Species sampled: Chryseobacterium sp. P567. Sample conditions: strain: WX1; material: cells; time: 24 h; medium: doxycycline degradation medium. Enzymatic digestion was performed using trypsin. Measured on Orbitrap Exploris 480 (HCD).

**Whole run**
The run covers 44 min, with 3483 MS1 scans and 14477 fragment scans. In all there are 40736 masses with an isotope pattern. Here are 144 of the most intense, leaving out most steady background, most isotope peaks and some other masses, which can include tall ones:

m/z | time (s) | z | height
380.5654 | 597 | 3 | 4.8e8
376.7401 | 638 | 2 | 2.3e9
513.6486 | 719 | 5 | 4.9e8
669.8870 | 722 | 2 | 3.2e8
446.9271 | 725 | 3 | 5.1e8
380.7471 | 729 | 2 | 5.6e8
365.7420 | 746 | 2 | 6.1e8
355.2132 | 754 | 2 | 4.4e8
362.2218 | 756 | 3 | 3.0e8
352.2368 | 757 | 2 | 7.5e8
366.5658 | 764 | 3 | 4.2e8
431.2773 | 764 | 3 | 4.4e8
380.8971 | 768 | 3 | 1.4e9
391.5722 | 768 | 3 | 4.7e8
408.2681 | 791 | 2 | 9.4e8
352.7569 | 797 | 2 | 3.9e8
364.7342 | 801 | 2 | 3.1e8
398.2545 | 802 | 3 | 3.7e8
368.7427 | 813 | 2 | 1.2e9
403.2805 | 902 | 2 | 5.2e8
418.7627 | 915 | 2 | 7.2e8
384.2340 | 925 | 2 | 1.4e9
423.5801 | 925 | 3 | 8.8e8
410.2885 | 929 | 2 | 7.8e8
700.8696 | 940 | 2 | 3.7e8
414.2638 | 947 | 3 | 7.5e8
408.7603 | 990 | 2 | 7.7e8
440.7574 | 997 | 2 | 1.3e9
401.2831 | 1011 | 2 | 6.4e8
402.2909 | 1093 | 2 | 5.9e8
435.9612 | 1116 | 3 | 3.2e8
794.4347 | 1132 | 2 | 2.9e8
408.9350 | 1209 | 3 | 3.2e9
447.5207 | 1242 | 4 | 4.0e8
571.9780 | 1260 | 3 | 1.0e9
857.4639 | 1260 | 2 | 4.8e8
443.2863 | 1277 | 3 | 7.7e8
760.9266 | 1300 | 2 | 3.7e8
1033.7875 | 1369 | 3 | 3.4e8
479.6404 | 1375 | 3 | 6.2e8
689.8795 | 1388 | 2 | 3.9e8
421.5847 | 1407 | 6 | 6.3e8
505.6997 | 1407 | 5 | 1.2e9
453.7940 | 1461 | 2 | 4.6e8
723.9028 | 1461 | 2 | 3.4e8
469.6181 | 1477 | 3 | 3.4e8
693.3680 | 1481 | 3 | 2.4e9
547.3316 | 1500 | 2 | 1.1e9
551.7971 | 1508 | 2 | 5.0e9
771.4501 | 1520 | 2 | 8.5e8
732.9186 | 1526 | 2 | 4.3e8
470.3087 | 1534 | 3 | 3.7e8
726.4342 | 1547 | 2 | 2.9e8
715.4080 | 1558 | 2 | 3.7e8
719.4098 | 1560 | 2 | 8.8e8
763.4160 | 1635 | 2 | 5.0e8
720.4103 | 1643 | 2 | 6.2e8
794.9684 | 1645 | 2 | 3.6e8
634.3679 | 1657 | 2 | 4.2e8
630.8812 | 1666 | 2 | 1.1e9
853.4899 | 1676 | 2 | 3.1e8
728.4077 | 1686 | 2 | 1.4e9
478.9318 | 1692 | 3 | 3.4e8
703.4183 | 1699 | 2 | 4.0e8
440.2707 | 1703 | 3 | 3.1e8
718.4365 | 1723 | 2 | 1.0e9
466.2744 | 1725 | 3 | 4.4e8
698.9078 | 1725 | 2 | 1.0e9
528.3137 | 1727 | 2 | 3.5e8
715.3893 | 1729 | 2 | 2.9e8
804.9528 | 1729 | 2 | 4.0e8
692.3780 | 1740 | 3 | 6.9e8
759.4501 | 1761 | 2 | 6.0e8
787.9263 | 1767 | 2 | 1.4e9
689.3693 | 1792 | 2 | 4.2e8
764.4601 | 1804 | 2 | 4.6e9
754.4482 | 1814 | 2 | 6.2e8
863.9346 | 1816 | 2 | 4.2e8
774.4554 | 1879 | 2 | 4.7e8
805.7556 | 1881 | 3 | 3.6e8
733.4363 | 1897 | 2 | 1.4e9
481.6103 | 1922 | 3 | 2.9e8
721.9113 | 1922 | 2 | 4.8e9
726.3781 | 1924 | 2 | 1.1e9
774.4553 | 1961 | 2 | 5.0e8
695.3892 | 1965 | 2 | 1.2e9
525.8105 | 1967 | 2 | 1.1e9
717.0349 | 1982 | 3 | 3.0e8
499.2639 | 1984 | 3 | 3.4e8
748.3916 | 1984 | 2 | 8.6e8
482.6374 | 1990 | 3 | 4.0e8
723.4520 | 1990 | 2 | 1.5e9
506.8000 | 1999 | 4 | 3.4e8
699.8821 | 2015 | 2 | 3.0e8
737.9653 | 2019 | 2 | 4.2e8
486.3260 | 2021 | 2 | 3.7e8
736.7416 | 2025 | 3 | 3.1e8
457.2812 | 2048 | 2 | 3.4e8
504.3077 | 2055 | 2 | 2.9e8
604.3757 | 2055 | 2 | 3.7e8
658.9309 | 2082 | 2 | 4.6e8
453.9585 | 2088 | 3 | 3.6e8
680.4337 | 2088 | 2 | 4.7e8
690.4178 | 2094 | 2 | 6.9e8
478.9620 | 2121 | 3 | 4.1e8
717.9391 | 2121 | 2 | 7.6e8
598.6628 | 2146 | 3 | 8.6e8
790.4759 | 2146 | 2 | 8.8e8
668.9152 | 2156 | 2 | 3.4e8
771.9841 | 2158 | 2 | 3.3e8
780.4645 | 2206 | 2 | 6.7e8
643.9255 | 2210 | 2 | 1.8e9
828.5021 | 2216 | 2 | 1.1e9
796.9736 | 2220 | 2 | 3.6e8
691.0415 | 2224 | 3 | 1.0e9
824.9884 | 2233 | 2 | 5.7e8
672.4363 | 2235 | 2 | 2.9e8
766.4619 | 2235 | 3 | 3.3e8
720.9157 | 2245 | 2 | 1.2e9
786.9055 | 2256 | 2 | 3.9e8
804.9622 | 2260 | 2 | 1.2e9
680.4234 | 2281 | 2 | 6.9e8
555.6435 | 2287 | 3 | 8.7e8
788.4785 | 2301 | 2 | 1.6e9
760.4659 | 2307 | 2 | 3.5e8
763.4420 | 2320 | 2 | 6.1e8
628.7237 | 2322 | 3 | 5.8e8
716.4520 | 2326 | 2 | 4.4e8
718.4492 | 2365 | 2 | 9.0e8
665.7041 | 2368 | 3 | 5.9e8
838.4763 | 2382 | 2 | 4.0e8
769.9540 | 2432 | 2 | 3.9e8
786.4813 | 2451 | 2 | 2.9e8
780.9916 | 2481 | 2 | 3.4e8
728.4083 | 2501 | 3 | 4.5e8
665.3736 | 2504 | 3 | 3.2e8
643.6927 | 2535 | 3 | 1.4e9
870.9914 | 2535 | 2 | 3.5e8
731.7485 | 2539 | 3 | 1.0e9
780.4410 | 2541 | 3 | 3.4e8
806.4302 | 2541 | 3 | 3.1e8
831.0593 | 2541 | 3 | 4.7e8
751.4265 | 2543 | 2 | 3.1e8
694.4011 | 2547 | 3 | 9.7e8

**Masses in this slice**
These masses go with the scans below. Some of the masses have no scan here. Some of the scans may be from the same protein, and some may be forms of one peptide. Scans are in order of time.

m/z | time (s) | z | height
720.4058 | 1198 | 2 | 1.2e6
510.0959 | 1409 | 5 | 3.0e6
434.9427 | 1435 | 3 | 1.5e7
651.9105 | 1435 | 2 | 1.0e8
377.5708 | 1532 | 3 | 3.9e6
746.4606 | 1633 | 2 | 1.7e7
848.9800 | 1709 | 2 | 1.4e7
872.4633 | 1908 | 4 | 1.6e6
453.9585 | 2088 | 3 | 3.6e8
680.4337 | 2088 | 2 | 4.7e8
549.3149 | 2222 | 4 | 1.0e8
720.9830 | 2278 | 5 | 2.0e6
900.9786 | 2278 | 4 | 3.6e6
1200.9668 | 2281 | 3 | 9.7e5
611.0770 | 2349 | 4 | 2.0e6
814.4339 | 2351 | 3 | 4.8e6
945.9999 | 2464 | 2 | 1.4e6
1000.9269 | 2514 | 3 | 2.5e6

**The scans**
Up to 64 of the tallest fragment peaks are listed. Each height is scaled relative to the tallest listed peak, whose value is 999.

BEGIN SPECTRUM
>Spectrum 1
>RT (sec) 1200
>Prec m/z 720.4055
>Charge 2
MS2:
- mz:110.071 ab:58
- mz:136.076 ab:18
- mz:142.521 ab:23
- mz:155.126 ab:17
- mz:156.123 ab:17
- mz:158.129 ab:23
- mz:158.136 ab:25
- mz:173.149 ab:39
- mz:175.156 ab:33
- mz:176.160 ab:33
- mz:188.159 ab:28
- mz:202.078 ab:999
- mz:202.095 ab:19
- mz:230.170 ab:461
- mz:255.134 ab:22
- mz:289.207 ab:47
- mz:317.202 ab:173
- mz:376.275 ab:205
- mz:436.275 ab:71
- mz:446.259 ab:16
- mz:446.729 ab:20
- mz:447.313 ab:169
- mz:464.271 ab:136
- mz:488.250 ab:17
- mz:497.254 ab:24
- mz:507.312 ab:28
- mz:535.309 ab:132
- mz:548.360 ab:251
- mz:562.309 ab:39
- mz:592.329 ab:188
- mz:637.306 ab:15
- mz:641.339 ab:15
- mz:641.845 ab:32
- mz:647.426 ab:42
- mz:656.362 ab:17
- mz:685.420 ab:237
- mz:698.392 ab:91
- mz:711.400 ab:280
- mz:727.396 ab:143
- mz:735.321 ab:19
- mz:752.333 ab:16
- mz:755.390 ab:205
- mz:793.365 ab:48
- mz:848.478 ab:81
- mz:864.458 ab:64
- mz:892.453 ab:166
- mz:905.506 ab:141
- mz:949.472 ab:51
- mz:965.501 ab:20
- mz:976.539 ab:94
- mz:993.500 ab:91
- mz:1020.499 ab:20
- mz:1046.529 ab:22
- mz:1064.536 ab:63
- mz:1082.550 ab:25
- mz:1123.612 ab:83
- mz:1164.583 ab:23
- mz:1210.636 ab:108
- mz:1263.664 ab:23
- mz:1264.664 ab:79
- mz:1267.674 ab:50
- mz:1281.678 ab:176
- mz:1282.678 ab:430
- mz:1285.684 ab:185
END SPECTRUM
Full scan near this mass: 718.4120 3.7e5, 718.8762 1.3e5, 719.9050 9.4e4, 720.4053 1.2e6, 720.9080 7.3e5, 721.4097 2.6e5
Sequence: (tmt)-SFAGYHTAK(tmt)
Probability: 0.99
Peaks accounted for: 376.28 [y1] | 447.31 [y2] | 548.36 [y3] | 685.42 [y4] | 848.48 [y5] | 905.51 [y6] | 976.54 [y7] | 1123.61 [y8] | 562.31 [y8^2] | 317.20 [b1] | 464.27 [b2] | 535.31 [b3] | 592.33 [b4] | 755.39 [b5] | 892.45 [b6] | 446.73 [b6^2] | 993.50 [b7] | 497.25 [b7^2] | 1064.54 [b8] | 446.26 [b2-18] | 488.25 [b7-18^2] | 1046.53 [b8-18] | 289.21 [a1] | 436.28 [a2] | 507.31 [a3] | 727.40 [a5] | 864.46 [a6] | 965.50 [a7] | 711.40 [precursor-18^2] | 110.07 [immonium H] | 136.08 [immonium Y] | 230.17 [tag ion]

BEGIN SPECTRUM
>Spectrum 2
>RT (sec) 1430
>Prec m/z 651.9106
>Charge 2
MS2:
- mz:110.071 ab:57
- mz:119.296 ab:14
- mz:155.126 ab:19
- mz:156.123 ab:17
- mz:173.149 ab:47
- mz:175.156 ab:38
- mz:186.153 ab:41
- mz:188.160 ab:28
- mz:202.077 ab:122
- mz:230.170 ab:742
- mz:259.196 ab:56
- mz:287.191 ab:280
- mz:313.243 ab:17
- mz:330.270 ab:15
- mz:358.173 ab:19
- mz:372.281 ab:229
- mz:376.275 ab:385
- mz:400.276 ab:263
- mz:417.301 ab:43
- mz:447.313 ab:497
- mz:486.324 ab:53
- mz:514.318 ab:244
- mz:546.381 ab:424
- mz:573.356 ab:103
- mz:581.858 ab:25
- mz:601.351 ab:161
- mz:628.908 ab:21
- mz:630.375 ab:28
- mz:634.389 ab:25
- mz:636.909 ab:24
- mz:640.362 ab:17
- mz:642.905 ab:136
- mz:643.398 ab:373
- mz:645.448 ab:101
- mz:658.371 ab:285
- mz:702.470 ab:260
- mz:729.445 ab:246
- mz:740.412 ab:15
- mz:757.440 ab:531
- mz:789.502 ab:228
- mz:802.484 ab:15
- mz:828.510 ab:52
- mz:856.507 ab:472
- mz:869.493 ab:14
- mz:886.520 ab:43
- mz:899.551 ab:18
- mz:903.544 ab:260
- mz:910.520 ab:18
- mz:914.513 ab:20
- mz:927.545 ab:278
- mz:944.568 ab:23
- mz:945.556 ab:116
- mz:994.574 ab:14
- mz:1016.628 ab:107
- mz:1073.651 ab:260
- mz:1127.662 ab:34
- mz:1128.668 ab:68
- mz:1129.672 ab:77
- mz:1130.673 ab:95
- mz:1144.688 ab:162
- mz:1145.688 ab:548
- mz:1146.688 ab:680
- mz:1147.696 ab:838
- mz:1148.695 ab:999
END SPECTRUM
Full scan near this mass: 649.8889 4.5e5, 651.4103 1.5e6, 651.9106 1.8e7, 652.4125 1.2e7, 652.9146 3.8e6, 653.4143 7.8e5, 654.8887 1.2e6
Sequence: (tmt)-GLNSGVVAK(tmt)
Probability: 0.99
Peaks accounted for: 376.28 [y1] | 447.31 [y2] | 546.38 [y3] | 645.45 [y4] | 702.47 [y5] | 789.50 [y6] | 903.54 [y7] | 1016.63 [y8] | 287.19 [b1] | 400.28 [b2] | 514.32 [b3] | 601.35 [b4] | 658.37 [b5] | 757.44 [b6] | 856.51 [b7] | 927.55 [b8] | 886.52 [y7-17] | 640.36 [b5-18] | 740.41 [b6-17] | 910.52 [b8-17] | 259.20 [a1] | 372.28 [a2] | 486.32 [a3] | 573.36 [a4] | 630.38 [a5] | 729.45 [a6] | 828.51 [a7] | 899.55 [a8] | 642.91 [precursor-18^2] | 643.40 [precursor-17^2] | 358.17 [int(NSGV)] | 230.17 [tag ion]

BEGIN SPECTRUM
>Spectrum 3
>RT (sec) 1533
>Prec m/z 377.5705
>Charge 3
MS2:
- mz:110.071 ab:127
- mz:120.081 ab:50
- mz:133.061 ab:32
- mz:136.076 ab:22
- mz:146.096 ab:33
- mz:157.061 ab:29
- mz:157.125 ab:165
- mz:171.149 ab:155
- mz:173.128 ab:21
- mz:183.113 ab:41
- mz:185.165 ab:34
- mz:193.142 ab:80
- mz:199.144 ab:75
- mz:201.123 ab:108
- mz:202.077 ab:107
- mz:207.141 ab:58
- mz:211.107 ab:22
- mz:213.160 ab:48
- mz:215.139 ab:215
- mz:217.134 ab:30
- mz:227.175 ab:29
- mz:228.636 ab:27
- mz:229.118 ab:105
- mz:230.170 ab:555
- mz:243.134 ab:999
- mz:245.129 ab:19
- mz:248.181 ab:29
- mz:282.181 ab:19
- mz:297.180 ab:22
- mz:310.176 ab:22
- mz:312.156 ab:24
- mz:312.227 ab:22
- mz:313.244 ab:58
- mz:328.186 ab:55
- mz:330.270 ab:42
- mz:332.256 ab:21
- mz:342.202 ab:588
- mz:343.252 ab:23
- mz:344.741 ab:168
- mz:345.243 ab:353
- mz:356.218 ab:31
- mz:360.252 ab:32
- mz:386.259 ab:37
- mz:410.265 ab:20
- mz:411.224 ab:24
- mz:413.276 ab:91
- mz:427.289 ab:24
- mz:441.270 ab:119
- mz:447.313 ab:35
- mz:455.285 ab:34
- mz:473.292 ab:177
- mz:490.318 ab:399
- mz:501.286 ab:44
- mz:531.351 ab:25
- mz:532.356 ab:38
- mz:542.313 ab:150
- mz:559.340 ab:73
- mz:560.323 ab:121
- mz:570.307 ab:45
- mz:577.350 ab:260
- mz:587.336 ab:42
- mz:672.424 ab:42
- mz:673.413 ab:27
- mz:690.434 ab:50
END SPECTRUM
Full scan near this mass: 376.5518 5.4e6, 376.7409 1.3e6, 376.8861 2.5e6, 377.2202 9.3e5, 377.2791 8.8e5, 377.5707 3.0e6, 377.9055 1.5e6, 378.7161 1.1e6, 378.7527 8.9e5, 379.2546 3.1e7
Sequence: LEVVLSNK(tmt)
Probability: 0.98
Peaks accounted for: 490.32 [y2] | 577.35 [y3] | 690.43 [y4] | 243.13 [b2] | 342.20 [b3] | 441.27 [b4] | 473.29 [y2-17] | 559.34 [y3-18] | 560.32 [y3-17] | 672.42 [y4-18] | 673.41 [y4-17] | 215.14 [a2] | 413.28 [a4] | 171.15 [int(VV-28)] | 173.13 [int(LS-28)] | 183.11 [int(LS-18)] | 185.17 [int(VL-28)] | 199.14 [int(VV)] | 201.12 [int(LS)] | 211.11 [int(EV-18)] | 213.16 [int(VL)] | 229.12 [int(EV)] | 310.18 [int(EVV-18)] | 312.23 [int(VVL)] | 328.19 [int(EVV)] | 230.17 [tag ion]

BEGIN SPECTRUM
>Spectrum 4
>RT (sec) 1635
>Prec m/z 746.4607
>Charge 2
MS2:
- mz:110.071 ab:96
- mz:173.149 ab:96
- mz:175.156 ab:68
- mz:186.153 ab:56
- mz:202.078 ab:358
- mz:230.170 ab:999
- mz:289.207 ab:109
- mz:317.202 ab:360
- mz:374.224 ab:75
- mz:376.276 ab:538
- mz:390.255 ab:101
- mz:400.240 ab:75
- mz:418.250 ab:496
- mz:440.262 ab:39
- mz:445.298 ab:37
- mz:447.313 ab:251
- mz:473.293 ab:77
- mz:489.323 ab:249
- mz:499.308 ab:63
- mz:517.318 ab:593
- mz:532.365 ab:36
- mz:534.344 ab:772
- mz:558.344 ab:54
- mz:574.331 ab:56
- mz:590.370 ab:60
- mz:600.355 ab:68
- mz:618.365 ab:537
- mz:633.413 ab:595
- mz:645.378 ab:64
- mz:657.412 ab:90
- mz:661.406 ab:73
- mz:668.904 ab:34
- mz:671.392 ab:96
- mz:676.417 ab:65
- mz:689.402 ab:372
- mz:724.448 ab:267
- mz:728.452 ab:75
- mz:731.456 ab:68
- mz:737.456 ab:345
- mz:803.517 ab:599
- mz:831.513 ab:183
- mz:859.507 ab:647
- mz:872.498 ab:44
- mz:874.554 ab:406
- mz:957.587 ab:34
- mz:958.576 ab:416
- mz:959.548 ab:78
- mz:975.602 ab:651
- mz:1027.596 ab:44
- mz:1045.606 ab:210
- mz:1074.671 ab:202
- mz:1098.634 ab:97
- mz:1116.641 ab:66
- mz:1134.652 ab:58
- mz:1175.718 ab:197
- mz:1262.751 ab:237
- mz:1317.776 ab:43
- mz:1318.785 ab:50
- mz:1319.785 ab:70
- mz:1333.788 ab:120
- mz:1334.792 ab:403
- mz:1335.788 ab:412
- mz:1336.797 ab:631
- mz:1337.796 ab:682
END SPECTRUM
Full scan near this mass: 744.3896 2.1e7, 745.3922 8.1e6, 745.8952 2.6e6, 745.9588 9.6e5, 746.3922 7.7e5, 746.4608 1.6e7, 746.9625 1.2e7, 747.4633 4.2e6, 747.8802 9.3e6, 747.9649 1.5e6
Sequence: (tmt)-STVTAGIVSAK(tmt)
Probability: 0.99
Peaks accounted for: 376.28 [y1] | 447.31 [y2] | 534.34 [y3] | 633.41 [y4] | 803.52 [y6] | 874.55 [y7] | 975.60 [y8] | 1074.67 [y9] | 1175.72 [y10] | 317.20 [b1] | 418.25 [b2] | 517.32 [b3] | 618.37 [b4] | 689.40 [b5] | 859.51 [b7] | 958.58 [b8] | 1045.61 [b9] | 1116.64 [b10] | 957.59 [y8-18] | 400.24 [b2-18] | 499.31 [b3-18] | 600.36 [b4-18] | 671.39 [b5-18] | 1027.60 [b9-18] | 1098.63 [b10-18] | 289.21 [a1] | 390.26 [a2] | 489.32 [a3] | 590.37 [a4] | 661.41 [a5] | 831.51 [a7] | 737.46 [precursor-18^2] | 230.17 [tag ion]

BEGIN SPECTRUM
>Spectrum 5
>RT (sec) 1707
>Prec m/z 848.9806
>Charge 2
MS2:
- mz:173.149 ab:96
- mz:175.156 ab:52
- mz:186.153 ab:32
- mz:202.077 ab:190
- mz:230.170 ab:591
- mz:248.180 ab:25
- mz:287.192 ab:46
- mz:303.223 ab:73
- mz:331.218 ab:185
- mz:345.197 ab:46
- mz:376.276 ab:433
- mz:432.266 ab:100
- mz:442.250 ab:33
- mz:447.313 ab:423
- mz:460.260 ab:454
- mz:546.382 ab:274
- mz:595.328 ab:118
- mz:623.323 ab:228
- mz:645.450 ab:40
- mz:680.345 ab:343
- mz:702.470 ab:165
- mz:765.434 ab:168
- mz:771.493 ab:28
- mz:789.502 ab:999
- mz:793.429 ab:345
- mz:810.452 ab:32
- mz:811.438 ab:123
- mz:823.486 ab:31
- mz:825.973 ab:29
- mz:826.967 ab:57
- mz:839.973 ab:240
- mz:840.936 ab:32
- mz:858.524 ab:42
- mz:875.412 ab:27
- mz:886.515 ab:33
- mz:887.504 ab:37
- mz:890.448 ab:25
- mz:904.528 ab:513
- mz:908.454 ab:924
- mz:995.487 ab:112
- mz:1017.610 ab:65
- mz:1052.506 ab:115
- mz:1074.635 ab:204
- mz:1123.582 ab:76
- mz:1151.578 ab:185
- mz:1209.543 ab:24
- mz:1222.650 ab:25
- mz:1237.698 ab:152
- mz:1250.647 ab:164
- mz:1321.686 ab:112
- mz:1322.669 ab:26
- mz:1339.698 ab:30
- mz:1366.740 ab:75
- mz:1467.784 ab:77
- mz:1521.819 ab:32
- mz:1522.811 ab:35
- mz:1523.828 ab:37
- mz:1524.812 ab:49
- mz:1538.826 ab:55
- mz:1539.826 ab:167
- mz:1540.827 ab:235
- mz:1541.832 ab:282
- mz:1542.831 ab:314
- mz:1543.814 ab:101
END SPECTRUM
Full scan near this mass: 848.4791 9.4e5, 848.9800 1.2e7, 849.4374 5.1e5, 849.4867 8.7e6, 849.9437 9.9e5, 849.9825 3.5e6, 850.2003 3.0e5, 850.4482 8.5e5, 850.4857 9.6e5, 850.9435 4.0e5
Compared with scan 2, this peptide measures about 394.14 Da heavier. Shared peaks include scan 2's y1, y2, y3, y4, y5 and y6. Moved by the same mass: that scan's b3 to 908.45 (b6 here), b4 to 995.49 (b7 here), b5 to 1052.51 (b8 here), b6 to 1151.58 (b9 here), b7 to 1250.65 (b10 here).
Sequence: (tmt)-TEYGLN(deam)SGVVAK(tmt)
Probability: 0.99
Peaks accounted for: 376.28 [y1] | 447.31 [y2] | 546.38 [y3] | 645.45 [y4] | 702.47 [y5] | 789.50 [y6] | 904.53 [y7] | 1017.61 [y8] | 1074.64 [y9] | 1237.70 [y10] | 1366.74 [y11] | 331.22 [b1] | 460.26 [b2] | 623.32 [b3] | 680.35 [b4] | 793.43 [b5] | 908.45 [b6] | 995.49 [b7] | 1052.51 [b8] | 1151.58 [b9] | 1250.65 [b10] | 1321.69 [b11] | 771.49 [y6-18] | 886.52 [y7-18] | 887.50 [y7-17] | 442.25 [b2-18] | 890.45 [b6-18] | 303.22 [a1] | 432.27 [a2] | 595.33 [a3] | 765.43 [a5] | 1123.58 [a9] | 1222.65 [a10] | 839.97 [precursor-18^2] | 230.17 [tag ion]

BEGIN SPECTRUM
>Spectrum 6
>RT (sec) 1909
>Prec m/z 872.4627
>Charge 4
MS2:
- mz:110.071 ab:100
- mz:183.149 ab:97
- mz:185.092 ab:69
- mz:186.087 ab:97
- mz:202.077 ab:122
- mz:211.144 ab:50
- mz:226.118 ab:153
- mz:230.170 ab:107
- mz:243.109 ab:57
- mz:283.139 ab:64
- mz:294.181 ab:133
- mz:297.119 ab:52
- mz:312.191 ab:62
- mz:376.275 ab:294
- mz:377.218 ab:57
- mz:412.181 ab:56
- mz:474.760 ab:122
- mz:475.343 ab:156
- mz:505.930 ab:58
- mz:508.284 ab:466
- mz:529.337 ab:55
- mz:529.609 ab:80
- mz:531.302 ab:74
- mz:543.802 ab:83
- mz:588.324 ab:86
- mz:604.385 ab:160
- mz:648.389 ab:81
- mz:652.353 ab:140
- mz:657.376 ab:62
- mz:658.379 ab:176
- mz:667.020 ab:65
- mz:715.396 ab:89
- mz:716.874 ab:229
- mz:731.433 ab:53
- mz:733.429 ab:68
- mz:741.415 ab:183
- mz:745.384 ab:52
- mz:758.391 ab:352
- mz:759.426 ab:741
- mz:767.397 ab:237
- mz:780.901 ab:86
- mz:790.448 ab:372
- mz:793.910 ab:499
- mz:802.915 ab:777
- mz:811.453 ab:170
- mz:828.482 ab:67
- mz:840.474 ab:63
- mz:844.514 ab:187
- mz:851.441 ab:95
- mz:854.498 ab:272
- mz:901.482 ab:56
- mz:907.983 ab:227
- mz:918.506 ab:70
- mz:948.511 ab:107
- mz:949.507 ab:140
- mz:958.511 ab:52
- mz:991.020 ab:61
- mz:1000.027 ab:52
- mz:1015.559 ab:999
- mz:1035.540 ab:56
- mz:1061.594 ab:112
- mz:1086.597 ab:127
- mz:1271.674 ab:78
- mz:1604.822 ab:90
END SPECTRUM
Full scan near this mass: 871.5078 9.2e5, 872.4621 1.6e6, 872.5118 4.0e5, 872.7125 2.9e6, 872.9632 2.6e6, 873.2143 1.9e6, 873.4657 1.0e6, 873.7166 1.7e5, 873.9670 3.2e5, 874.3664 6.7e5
Sequence: (tmt)-AAYIYHINQESSPITVAQGGAAPQGEEVK(tmt)
Probability: 0.99
Peaks accounted for: 376.28 [y1] | 475.34 [y2] | 604.39 [y3] | 733.43 [y4] | 790.45 [y5] | 918.51 [y6] | 1015.56 [y7] | 508.28 [y7^2] | 1086.60 [y8] | 543.80 [y8^2] | 1271.67 [y11] | 648.39 [b4] | 811.45 [b5] | 948.51 [b6] | 474.76 [b6^2] | 1061.59 [b7] | 531.30 [b7^2] | 588.32 [b8^2] | 652.35 [b9^2] | 716.87 [b10^2] | 294.18 [y3-17^2] | 901.48 [y6-17] | 1000.03 [b16-18^2] | 1035.54 [b17-18^2] | 183.15 [int(PI-28)] | 185.09 [int(SP)] | 186.09 [int(QG)] | 211.14 [int(PI)] | 226.12 [int(PQ)] | 243.11 [int(NQ)] | 283.14 [int(PQG)] | 312.19 [int(PIT)] | 412.18 [int(PQGE)] | 110.07 [immonium H] | 230.17 [tag ion]

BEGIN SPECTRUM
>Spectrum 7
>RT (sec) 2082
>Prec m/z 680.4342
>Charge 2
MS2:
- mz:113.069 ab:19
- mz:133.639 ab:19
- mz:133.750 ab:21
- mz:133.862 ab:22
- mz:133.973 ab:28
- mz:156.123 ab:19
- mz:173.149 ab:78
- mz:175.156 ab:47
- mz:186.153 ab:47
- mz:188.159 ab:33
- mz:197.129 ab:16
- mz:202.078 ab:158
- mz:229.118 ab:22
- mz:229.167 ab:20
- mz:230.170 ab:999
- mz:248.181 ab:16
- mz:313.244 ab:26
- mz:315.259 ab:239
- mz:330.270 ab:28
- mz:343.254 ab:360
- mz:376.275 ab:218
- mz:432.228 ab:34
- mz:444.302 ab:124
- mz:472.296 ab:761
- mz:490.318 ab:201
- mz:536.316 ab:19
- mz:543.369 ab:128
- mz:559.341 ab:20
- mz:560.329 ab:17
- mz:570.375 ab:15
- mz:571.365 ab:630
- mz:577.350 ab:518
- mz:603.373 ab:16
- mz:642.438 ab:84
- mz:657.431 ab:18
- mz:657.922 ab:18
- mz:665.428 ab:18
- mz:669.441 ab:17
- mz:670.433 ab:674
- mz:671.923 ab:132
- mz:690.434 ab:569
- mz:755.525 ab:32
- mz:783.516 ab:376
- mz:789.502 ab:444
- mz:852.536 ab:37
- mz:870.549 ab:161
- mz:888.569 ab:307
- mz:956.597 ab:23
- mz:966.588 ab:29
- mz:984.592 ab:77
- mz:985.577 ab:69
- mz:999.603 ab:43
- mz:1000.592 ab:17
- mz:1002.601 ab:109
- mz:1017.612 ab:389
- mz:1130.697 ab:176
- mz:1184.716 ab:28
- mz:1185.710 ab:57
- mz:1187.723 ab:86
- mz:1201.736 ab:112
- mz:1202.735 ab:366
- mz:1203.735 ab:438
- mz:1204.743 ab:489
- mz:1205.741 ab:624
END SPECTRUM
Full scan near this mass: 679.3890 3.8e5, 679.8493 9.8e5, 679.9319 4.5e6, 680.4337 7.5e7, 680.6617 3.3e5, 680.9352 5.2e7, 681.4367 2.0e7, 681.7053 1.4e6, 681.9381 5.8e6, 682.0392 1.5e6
Relative to scan 3, the neutral mass is about 229.16 Da heavier. Shared peaks include scan 3's y2, y3 and y4. Shifted by that mass: scan 3's b2 to 472.30, b3 to 571.37, b4 to 670.43.
Sequence: (tmt)-LEVVLSNK(tmt)
Probability: 0.99
Peaks accounted for: 376.28 [y1] | 490.32 [y2] | 577.35 [y3] | 690.43 [y4] | 789.50 [y5] | 888.57 [y6] | 1017.61 [y7] | 343.25 [b1] | 472.30 [b2] | 571.37 [b3] | 670.43 [b4] | 783.52 [b5] | 870.55 [b6] | 984.59 [b7] | 559.34 [y3-18] | 560.33 [y3-17] | 999.60 [y7-18] | 1000.59 [y7-17] | 852.54 [b6-18] | 966.59 [b7-18] | 315.26 [a1] | 444.30 [a2] | 543.37 [a3] | 642.44 [a4] | 755.53 [a5] | 956.60 [a7] | 671.92 [precursor-17^2] | 229.12 [int(EV)] | 230.17 [tag ion]

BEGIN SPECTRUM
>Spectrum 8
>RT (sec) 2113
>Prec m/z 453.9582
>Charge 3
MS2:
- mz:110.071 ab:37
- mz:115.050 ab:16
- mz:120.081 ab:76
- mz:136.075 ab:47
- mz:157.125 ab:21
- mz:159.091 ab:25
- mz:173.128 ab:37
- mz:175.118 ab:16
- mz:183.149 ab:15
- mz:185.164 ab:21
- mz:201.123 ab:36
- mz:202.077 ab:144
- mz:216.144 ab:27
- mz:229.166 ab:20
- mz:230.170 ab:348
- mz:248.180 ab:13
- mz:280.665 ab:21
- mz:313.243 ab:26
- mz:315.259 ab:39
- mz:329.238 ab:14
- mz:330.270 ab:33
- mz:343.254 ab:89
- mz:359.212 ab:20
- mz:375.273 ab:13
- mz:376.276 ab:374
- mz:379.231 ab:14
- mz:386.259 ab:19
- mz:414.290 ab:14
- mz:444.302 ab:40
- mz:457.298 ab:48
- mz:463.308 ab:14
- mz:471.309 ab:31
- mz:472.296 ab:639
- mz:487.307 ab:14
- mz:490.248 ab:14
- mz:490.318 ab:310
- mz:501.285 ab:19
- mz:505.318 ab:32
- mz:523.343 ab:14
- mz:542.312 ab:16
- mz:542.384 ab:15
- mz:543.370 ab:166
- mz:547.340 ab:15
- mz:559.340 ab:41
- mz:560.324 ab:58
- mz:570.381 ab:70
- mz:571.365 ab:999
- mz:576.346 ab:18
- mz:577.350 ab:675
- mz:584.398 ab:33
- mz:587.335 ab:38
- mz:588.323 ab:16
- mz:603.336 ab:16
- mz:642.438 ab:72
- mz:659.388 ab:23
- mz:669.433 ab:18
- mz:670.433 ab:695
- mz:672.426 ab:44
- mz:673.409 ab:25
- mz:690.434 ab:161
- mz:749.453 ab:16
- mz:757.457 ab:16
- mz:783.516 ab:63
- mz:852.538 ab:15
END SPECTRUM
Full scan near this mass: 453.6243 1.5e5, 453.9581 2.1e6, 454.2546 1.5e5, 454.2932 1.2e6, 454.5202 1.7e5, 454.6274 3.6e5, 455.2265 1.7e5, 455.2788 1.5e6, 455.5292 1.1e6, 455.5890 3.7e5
Same neutral mass as scan 7, in a different charge state. The peaks in common include scan 7's b2, b3, b4, b5, y1, y2, y3 and y4.
Sequence: (tmt)-LEVVLSNK(tmt)
Probability: 0.99
Peaks accounted for: 376.28 [y1] | 490.32 [y2] | 577.35 [y3] | 690.43 [y4] | 343.25 [b1] | 472.30 [b2] | 571.37 [b3] | 670.43 [b4] | 783.52 [b5] | 559.34 [y3-18] | 560.32 [y3-17] | 280.67 [y3-17^2] | 672.43 [y4-18] | 673.41 [y4-17] | 852.54 [b6-18] | 315.26 [a1] | 444.30 [a2] | 543.37 [a3] | 642.44 [a4] | 173.13 [int(LS-28)] | 201.12 [int(LS)] | 230.17 [tag ion]

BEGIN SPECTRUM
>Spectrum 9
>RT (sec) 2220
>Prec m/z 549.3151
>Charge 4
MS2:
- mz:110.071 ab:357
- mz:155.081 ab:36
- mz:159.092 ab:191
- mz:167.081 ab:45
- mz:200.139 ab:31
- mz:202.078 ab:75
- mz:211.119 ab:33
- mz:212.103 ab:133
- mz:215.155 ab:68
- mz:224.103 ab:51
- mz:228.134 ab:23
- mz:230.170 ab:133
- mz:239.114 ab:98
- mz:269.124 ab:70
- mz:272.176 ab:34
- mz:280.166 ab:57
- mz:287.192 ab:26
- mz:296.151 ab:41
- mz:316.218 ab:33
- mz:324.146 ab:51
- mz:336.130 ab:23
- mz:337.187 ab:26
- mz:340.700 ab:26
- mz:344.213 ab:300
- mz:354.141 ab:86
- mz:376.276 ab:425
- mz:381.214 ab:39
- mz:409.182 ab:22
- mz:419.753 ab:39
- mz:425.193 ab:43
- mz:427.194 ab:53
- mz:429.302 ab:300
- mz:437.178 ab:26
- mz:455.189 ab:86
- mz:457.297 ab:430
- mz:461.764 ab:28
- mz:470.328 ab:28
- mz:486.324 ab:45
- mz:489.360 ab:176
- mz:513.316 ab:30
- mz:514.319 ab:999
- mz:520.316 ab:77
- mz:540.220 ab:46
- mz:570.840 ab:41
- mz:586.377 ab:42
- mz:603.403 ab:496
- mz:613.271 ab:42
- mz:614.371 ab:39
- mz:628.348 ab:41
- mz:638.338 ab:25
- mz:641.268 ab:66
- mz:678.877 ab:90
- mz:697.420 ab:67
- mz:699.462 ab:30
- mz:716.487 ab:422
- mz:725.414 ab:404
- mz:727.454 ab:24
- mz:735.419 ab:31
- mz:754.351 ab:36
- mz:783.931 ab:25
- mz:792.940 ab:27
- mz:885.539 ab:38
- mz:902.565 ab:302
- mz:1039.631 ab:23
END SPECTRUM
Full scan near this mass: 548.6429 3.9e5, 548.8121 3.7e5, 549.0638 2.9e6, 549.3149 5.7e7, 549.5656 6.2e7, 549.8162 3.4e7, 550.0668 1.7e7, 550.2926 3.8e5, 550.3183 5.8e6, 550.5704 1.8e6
Sequence: (tmt)-GGIGPNLTDTHWINIK(tmt)
Probability: 0.99
Peaks accounted for: 376.28 [y1] | 489.36 [y2] | 603.40 [y3] | 716.49 [y4] | 902.57 [y5] | 1039.63 [y6] | 520.32 [y6^2] | 570.84 [y7^2] | 628.35 [y8^2] | 678.88 [y9^2] | 735.42 [y10^2] | 287.19 [b1] | 344.21 [b2] | 457.30 [b3] | 514.32 [b4] | 725.41 [b6] | 586.38 [y3-17] | 699.46 [y4-17] | 885.54 [y5-17] | 783.93 [y11-17^2] | 316.22 [a2] | 429.30 [a3] | 486.32 [a4] | 697.42 [a6] | 155.08 [int(GP)] | 200.14 [int(NL-28)] | 211.12 [int(TH-28)] | 212.10 [int(PN)] | 228.13 [int(NL)] | 239.11 [int(TH)] | 269.12 [int(GPN)] | 296.15 [int(HW-28)] | 324.15 [int(HW)] | 336.13 [int(DTH-18)] | 354.14 [int(DTH)] | 425.19 [int(THW)] | 455.19 [int(TDTH)] | 540.22 [int(DTHW)] | 110.07 [immonium H] | 159.09 [immonium W] | 230.17 [tag ion]

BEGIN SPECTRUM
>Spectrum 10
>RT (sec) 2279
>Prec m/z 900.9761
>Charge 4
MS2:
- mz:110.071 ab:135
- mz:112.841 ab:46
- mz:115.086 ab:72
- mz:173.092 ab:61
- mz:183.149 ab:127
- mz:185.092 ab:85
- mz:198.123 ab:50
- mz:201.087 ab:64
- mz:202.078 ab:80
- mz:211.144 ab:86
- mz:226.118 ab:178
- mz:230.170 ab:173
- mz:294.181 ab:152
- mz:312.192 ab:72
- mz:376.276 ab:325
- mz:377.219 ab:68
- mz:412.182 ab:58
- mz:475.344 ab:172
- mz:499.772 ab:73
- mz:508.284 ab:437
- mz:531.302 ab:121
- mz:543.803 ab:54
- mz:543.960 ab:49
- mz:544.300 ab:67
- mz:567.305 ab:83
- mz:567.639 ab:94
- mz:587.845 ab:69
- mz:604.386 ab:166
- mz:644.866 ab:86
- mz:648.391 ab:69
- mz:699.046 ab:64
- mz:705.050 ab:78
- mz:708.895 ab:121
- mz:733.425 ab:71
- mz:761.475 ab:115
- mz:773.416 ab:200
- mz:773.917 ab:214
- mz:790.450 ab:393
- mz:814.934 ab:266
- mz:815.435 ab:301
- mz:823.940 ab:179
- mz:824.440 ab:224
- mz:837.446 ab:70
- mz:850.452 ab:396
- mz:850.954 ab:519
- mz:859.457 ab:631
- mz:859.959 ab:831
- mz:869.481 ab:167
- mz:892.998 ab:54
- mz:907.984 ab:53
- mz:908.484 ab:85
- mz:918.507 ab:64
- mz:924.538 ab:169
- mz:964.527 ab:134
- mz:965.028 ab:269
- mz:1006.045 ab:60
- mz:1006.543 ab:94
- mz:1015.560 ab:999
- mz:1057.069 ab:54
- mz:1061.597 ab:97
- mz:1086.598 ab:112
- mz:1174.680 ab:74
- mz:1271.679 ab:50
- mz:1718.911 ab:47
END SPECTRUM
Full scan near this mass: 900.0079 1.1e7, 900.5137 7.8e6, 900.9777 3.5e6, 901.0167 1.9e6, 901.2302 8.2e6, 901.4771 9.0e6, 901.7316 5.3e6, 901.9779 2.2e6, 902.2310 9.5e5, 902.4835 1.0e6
Sequence: (tmt)-IAAYIYHINQETAPITTAQGGAAPQGEEVK(tmt) at M+1
Probability: 0.90
Peaks accounted for: 376.28 [y1] | 475.34 [y2] | 604.39 [y3] | 733.43 [y4] | 790.45 [y5] | 918.51 [y6] | 1015.56 [y7] | 508.28 [y7^2] | 1086.60 [y8] | 543.80 [y8^2] | 1271.68 [y11] | 648.39 [b4] | 761.48 [b5] | 924.54 [b6] | 1061.60 [b7] | 531.30 [b7^2] | 1174.68 [b8] | 587.85 [b8^2] | 644.87 [b9^2] | 708.90 [b10^2] | 773.42 [b11^2] | 823.94 [b12^2] | 859.46 [b13^2] | 907.98 [b14^2] | 964.53 [b15^2] | 294.18 [y3-17^2] | 499.77 [y7-17^2] | 814.93 [b12-18^2] | 850.45 [b13-18^2] | 1006.05 [b16-18^2] | 1006.54 [b16-17^2] | 1057.07 [b17-17^2] | 173.09 [int(TA)] | 183.15 [int(PI-28)] | 198.12 [int(PQ-28)] | 211.14 [int(PI)] | 226.12 [int(PQ)] | 312.19 [int(PIT)] | 412.18 [int(PQGE)] | 110.07 [immonium H] | 230.17 [tag ion] | 544.30 [y8^2 M+1] | 773.92 [b11^2 M+1] | 815.44 [b12-18^2 M+1] | 824.44 [b12^2 M+1] | 850.95 [b13-18^2 M+1] | 859.96 [b13^2 M+1] | 908.48 [b14^2 M+1] | 965.03 [b15^2 M+1]

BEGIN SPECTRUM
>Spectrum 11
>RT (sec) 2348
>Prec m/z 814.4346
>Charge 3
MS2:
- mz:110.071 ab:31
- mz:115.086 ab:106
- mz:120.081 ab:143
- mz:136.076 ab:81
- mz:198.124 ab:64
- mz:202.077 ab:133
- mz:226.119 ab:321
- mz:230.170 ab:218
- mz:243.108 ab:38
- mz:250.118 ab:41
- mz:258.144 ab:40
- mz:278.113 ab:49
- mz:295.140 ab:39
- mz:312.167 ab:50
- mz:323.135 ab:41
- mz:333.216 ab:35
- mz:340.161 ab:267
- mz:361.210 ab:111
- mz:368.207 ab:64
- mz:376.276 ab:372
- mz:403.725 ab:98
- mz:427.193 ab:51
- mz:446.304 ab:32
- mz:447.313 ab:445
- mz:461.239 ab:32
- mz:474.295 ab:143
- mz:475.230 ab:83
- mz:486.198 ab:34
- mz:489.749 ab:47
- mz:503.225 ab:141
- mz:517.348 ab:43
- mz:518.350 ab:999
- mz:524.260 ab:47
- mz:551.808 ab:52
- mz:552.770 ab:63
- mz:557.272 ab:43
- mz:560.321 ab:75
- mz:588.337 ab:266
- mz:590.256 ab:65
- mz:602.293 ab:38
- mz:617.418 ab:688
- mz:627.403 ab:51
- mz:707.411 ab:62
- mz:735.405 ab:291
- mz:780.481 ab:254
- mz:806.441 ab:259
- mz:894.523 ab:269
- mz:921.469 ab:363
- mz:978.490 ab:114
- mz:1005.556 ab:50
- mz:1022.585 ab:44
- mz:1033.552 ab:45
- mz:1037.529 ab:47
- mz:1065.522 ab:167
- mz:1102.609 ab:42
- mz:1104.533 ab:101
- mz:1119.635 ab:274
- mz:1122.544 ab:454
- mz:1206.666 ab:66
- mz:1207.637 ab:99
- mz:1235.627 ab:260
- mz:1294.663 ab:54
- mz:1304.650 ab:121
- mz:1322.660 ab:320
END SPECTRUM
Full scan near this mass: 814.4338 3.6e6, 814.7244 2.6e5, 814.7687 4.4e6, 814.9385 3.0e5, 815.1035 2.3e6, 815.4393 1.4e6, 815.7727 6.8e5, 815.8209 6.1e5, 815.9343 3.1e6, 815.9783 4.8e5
Sequence: (tmt)-MINFADGSGLSPQNYVAAK(tmt)
Probability: 0.99
Peaks accounted for: 376.28 [y1] | 447.31 [y2] | 518.35 [y3] | 617.42 [y4] | 780.48 [y5] | 894.52 [y6] | 1022.59 [y7] | 1119.64 [y8] | 560.32 [y8^2] | 1206.67 [y9] | 361.21 [b1] | 474.30 [b2] | 588.34 [b3] | 735.41 [b4] | 806.44 [b5] | 921.47 [b6] | 978.49 [b7] | 1065.52 [b8] | 1122.54 [b9] | 1235.63 [b10] | 1322.66 [b11] | 1005.56 [y7-17] | 1102.61 [y8-17] | 551.81 [y8-17^2] | 1104.53 [b9-18] | 1304.65 [b11-18] | 333.22 [a1] | 446.30 [a2] | 707.41 [a4] | 1037.53 [a8] | 1207.64 [a10] | 1294.66 [a11] | 198.12 [int(PQ-28)] | 226.12 [int(PQ)] | 243.11 [int(QN)] | 250.12 [int(NY-28)] | 258.14 [int(SGL)] | 278.11 [int(NY)] | 340.16 [int(PQN)] | 427.19 [int(SPQN)] | 503.23 [int(PQNY)] | 602.29 [int(PQNYV)] | 120.08 [immonium F] | 136.08 [immonium Y] | 230.17 [tag ion]

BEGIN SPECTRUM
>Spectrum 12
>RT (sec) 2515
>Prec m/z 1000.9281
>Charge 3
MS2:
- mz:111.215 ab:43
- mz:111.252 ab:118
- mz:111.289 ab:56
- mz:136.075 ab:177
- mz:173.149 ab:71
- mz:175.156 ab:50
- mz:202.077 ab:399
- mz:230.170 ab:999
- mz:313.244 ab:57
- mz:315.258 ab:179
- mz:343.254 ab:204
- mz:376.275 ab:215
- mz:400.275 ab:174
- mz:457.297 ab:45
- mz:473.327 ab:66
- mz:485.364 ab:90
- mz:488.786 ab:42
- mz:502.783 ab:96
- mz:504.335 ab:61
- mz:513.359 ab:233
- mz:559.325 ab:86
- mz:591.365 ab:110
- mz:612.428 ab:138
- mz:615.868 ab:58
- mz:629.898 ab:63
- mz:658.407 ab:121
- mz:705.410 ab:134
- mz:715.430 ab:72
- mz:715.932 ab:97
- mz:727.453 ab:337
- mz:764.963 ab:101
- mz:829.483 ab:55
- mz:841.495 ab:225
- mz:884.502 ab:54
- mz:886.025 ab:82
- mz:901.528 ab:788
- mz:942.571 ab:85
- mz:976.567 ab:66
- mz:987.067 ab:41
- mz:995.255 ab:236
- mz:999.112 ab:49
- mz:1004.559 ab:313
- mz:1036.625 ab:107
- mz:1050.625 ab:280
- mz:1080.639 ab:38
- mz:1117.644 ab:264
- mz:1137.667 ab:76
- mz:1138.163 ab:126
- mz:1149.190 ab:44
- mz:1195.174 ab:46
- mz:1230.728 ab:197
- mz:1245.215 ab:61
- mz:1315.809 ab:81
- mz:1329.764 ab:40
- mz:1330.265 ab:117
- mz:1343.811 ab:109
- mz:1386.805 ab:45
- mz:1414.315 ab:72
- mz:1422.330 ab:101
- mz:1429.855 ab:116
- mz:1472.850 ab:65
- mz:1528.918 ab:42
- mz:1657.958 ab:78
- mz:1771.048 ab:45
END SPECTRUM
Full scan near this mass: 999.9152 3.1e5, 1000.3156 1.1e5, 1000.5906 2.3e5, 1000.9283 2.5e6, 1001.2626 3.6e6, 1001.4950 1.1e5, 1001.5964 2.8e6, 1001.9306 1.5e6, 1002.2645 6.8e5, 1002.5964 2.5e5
Sequence: (tmt)-IGIVDNYIIIEVNGK(tmt)PVNSQK(tmt)
Probability: 0.99
Peaks accounted for: 376.28 [y1] | 504.34 [y2] | 591.37 [y3] | 705.41 [y4] | 901.53 [y6] | 629.90 [y7^2] | 1315.81 [y8] | 658.41 [y8^2] | 1429.86 [y9] | 715.43 [y9^2] | 1528.92 [y10] | 764.96 [y10^2] | 1657.96 [y11] | 829.48 [y11^2] | 1771.05 [y12] | 886.03 [y12^2] | 942.57 [y13^2] | 999.11 [y14^2] | 1080.64 [y15^2] | 1137.67 [y16^2] | 1195.17 [y17^2] | 1329.76 [y20^2] | 343.25 [b1] | 400.28 [b2] | 513.36 [b3] | 612.43 [b4] | 727.45 [b5] | 841.50 [b6] | 1004.56 [b7] | 1117.64 [b8] | 1230.73 [b9] | 1343.81 [b10] | 1472.85 [b11] | 1050.63 [b15^2] | 884.50 [y6-17] | 315.26 [a1] | 485.36 [a3] | 976.57 [a7] | 995.26 [precursor-17^3] | 136.08 [immonium Y] | 230.17 [tag ion] | 715.93 [y9^2 M+1] | 1138.16 [y16^2 M+1] | 1330.27 [y20^2 M+1]

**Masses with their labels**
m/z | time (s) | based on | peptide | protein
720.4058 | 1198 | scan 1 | (tmt)-SFAGYHTAK(tmt) | Peptidase S13 (A0A0N0ZUZ4)
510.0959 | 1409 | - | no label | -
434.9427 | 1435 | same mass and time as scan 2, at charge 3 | (tmt)-GLNSGVVAK(tmt) | PDZ domain-containing protein (A0A411DNM0)
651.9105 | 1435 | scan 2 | (tmt)-GLNSGVVAK(tmt) | PDZ domain-containing protein (A0A411DNM0)
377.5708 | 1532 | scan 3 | LEVVLSNK(tmt) | PDZ domain-containing protein (A0A411DNM0)
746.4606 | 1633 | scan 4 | (tmt)-STVTAGIVSAK(tmt) | PDZ domain-containing protein (A0A411DNM0)
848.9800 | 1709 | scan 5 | (tmt)-TEYGLN(deam)SGVVAK(tmt) | PDZ domain-containing protein (A0A411DNM0)
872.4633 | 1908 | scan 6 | (tmt)-AAYIYHINQESSPITVAQGGAAPQGEEVK(tmt) | Cytochrome C (A0AAD0YVY3)
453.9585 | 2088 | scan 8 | (tmt)-LEVVLSNK(tmt) | PDZ domain-containing protein (A0A411DNM0)
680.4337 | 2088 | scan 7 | (tmt)-LEVVLSNK(tmt) | PDZ domain-containing protein (A0A411DNM0)
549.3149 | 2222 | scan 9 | (tmt)-GGIGPNLTDTHWINIK(tmt) | Cytochrome C (A0AAD0YVY3)
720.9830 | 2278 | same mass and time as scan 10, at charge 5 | (tmt)-IAAYIYHINQETAPITTAQGGAAPQGEEVK(tmt) at M+1 | -
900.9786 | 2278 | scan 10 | (tmt)-IAAYIYHINQETAPITTAQGGAAPQGEEVK(tmt) at M+1 | -
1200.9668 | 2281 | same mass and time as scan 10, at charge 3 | (tmt)-IAAYIYHINQETAPITTAQGGAAPQGEEVK(tmt) at M+1 | -
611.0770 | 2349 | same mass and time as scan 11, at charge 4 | (tmt)-MINFADGSGLSPQNYVAAK(tmt) | Peptidase S13 (A0A0N0ZUZ4)
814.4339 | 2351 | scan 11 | (tmt)-MINFADGSGLSPQNYVAAK(tmt) | Peptidase S13 (A0A0N0ZUZ4)
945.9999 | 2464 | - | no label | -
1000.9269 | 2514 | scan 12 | (tmt)-IGIVDNYIIIEVNGK(tmt)PVNSQK(tmt) | PDZ domain-containing protein (A0A411DNM0)

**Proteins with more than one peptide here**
- Scans 1 and 11: 2 peptides of Peptidase S13 (AOB46_13575, A0A0N0ZUZ4, Chryseobacterium indologenes). These scans cover residues 358-376 and 417-425 of its 455 residues.
- Scans 2, 3, 4, 5, 7, 8 and 12: 5 peptides of PDZ domain-containing protein (EU348_12490, A0A411DNM0, Chryseobacterium indologenes). These scans cover residues 146-153, 207-217, 434-445 and 456-476 of its 508 residues.
- Scans 6 and 9: 2 peptides of Cytochrome C (EG352_11855, A0AAD0YVY3, Chryseobacterium indologenes). These scans cover residues 206-221 and 261-289 of its 295 residues.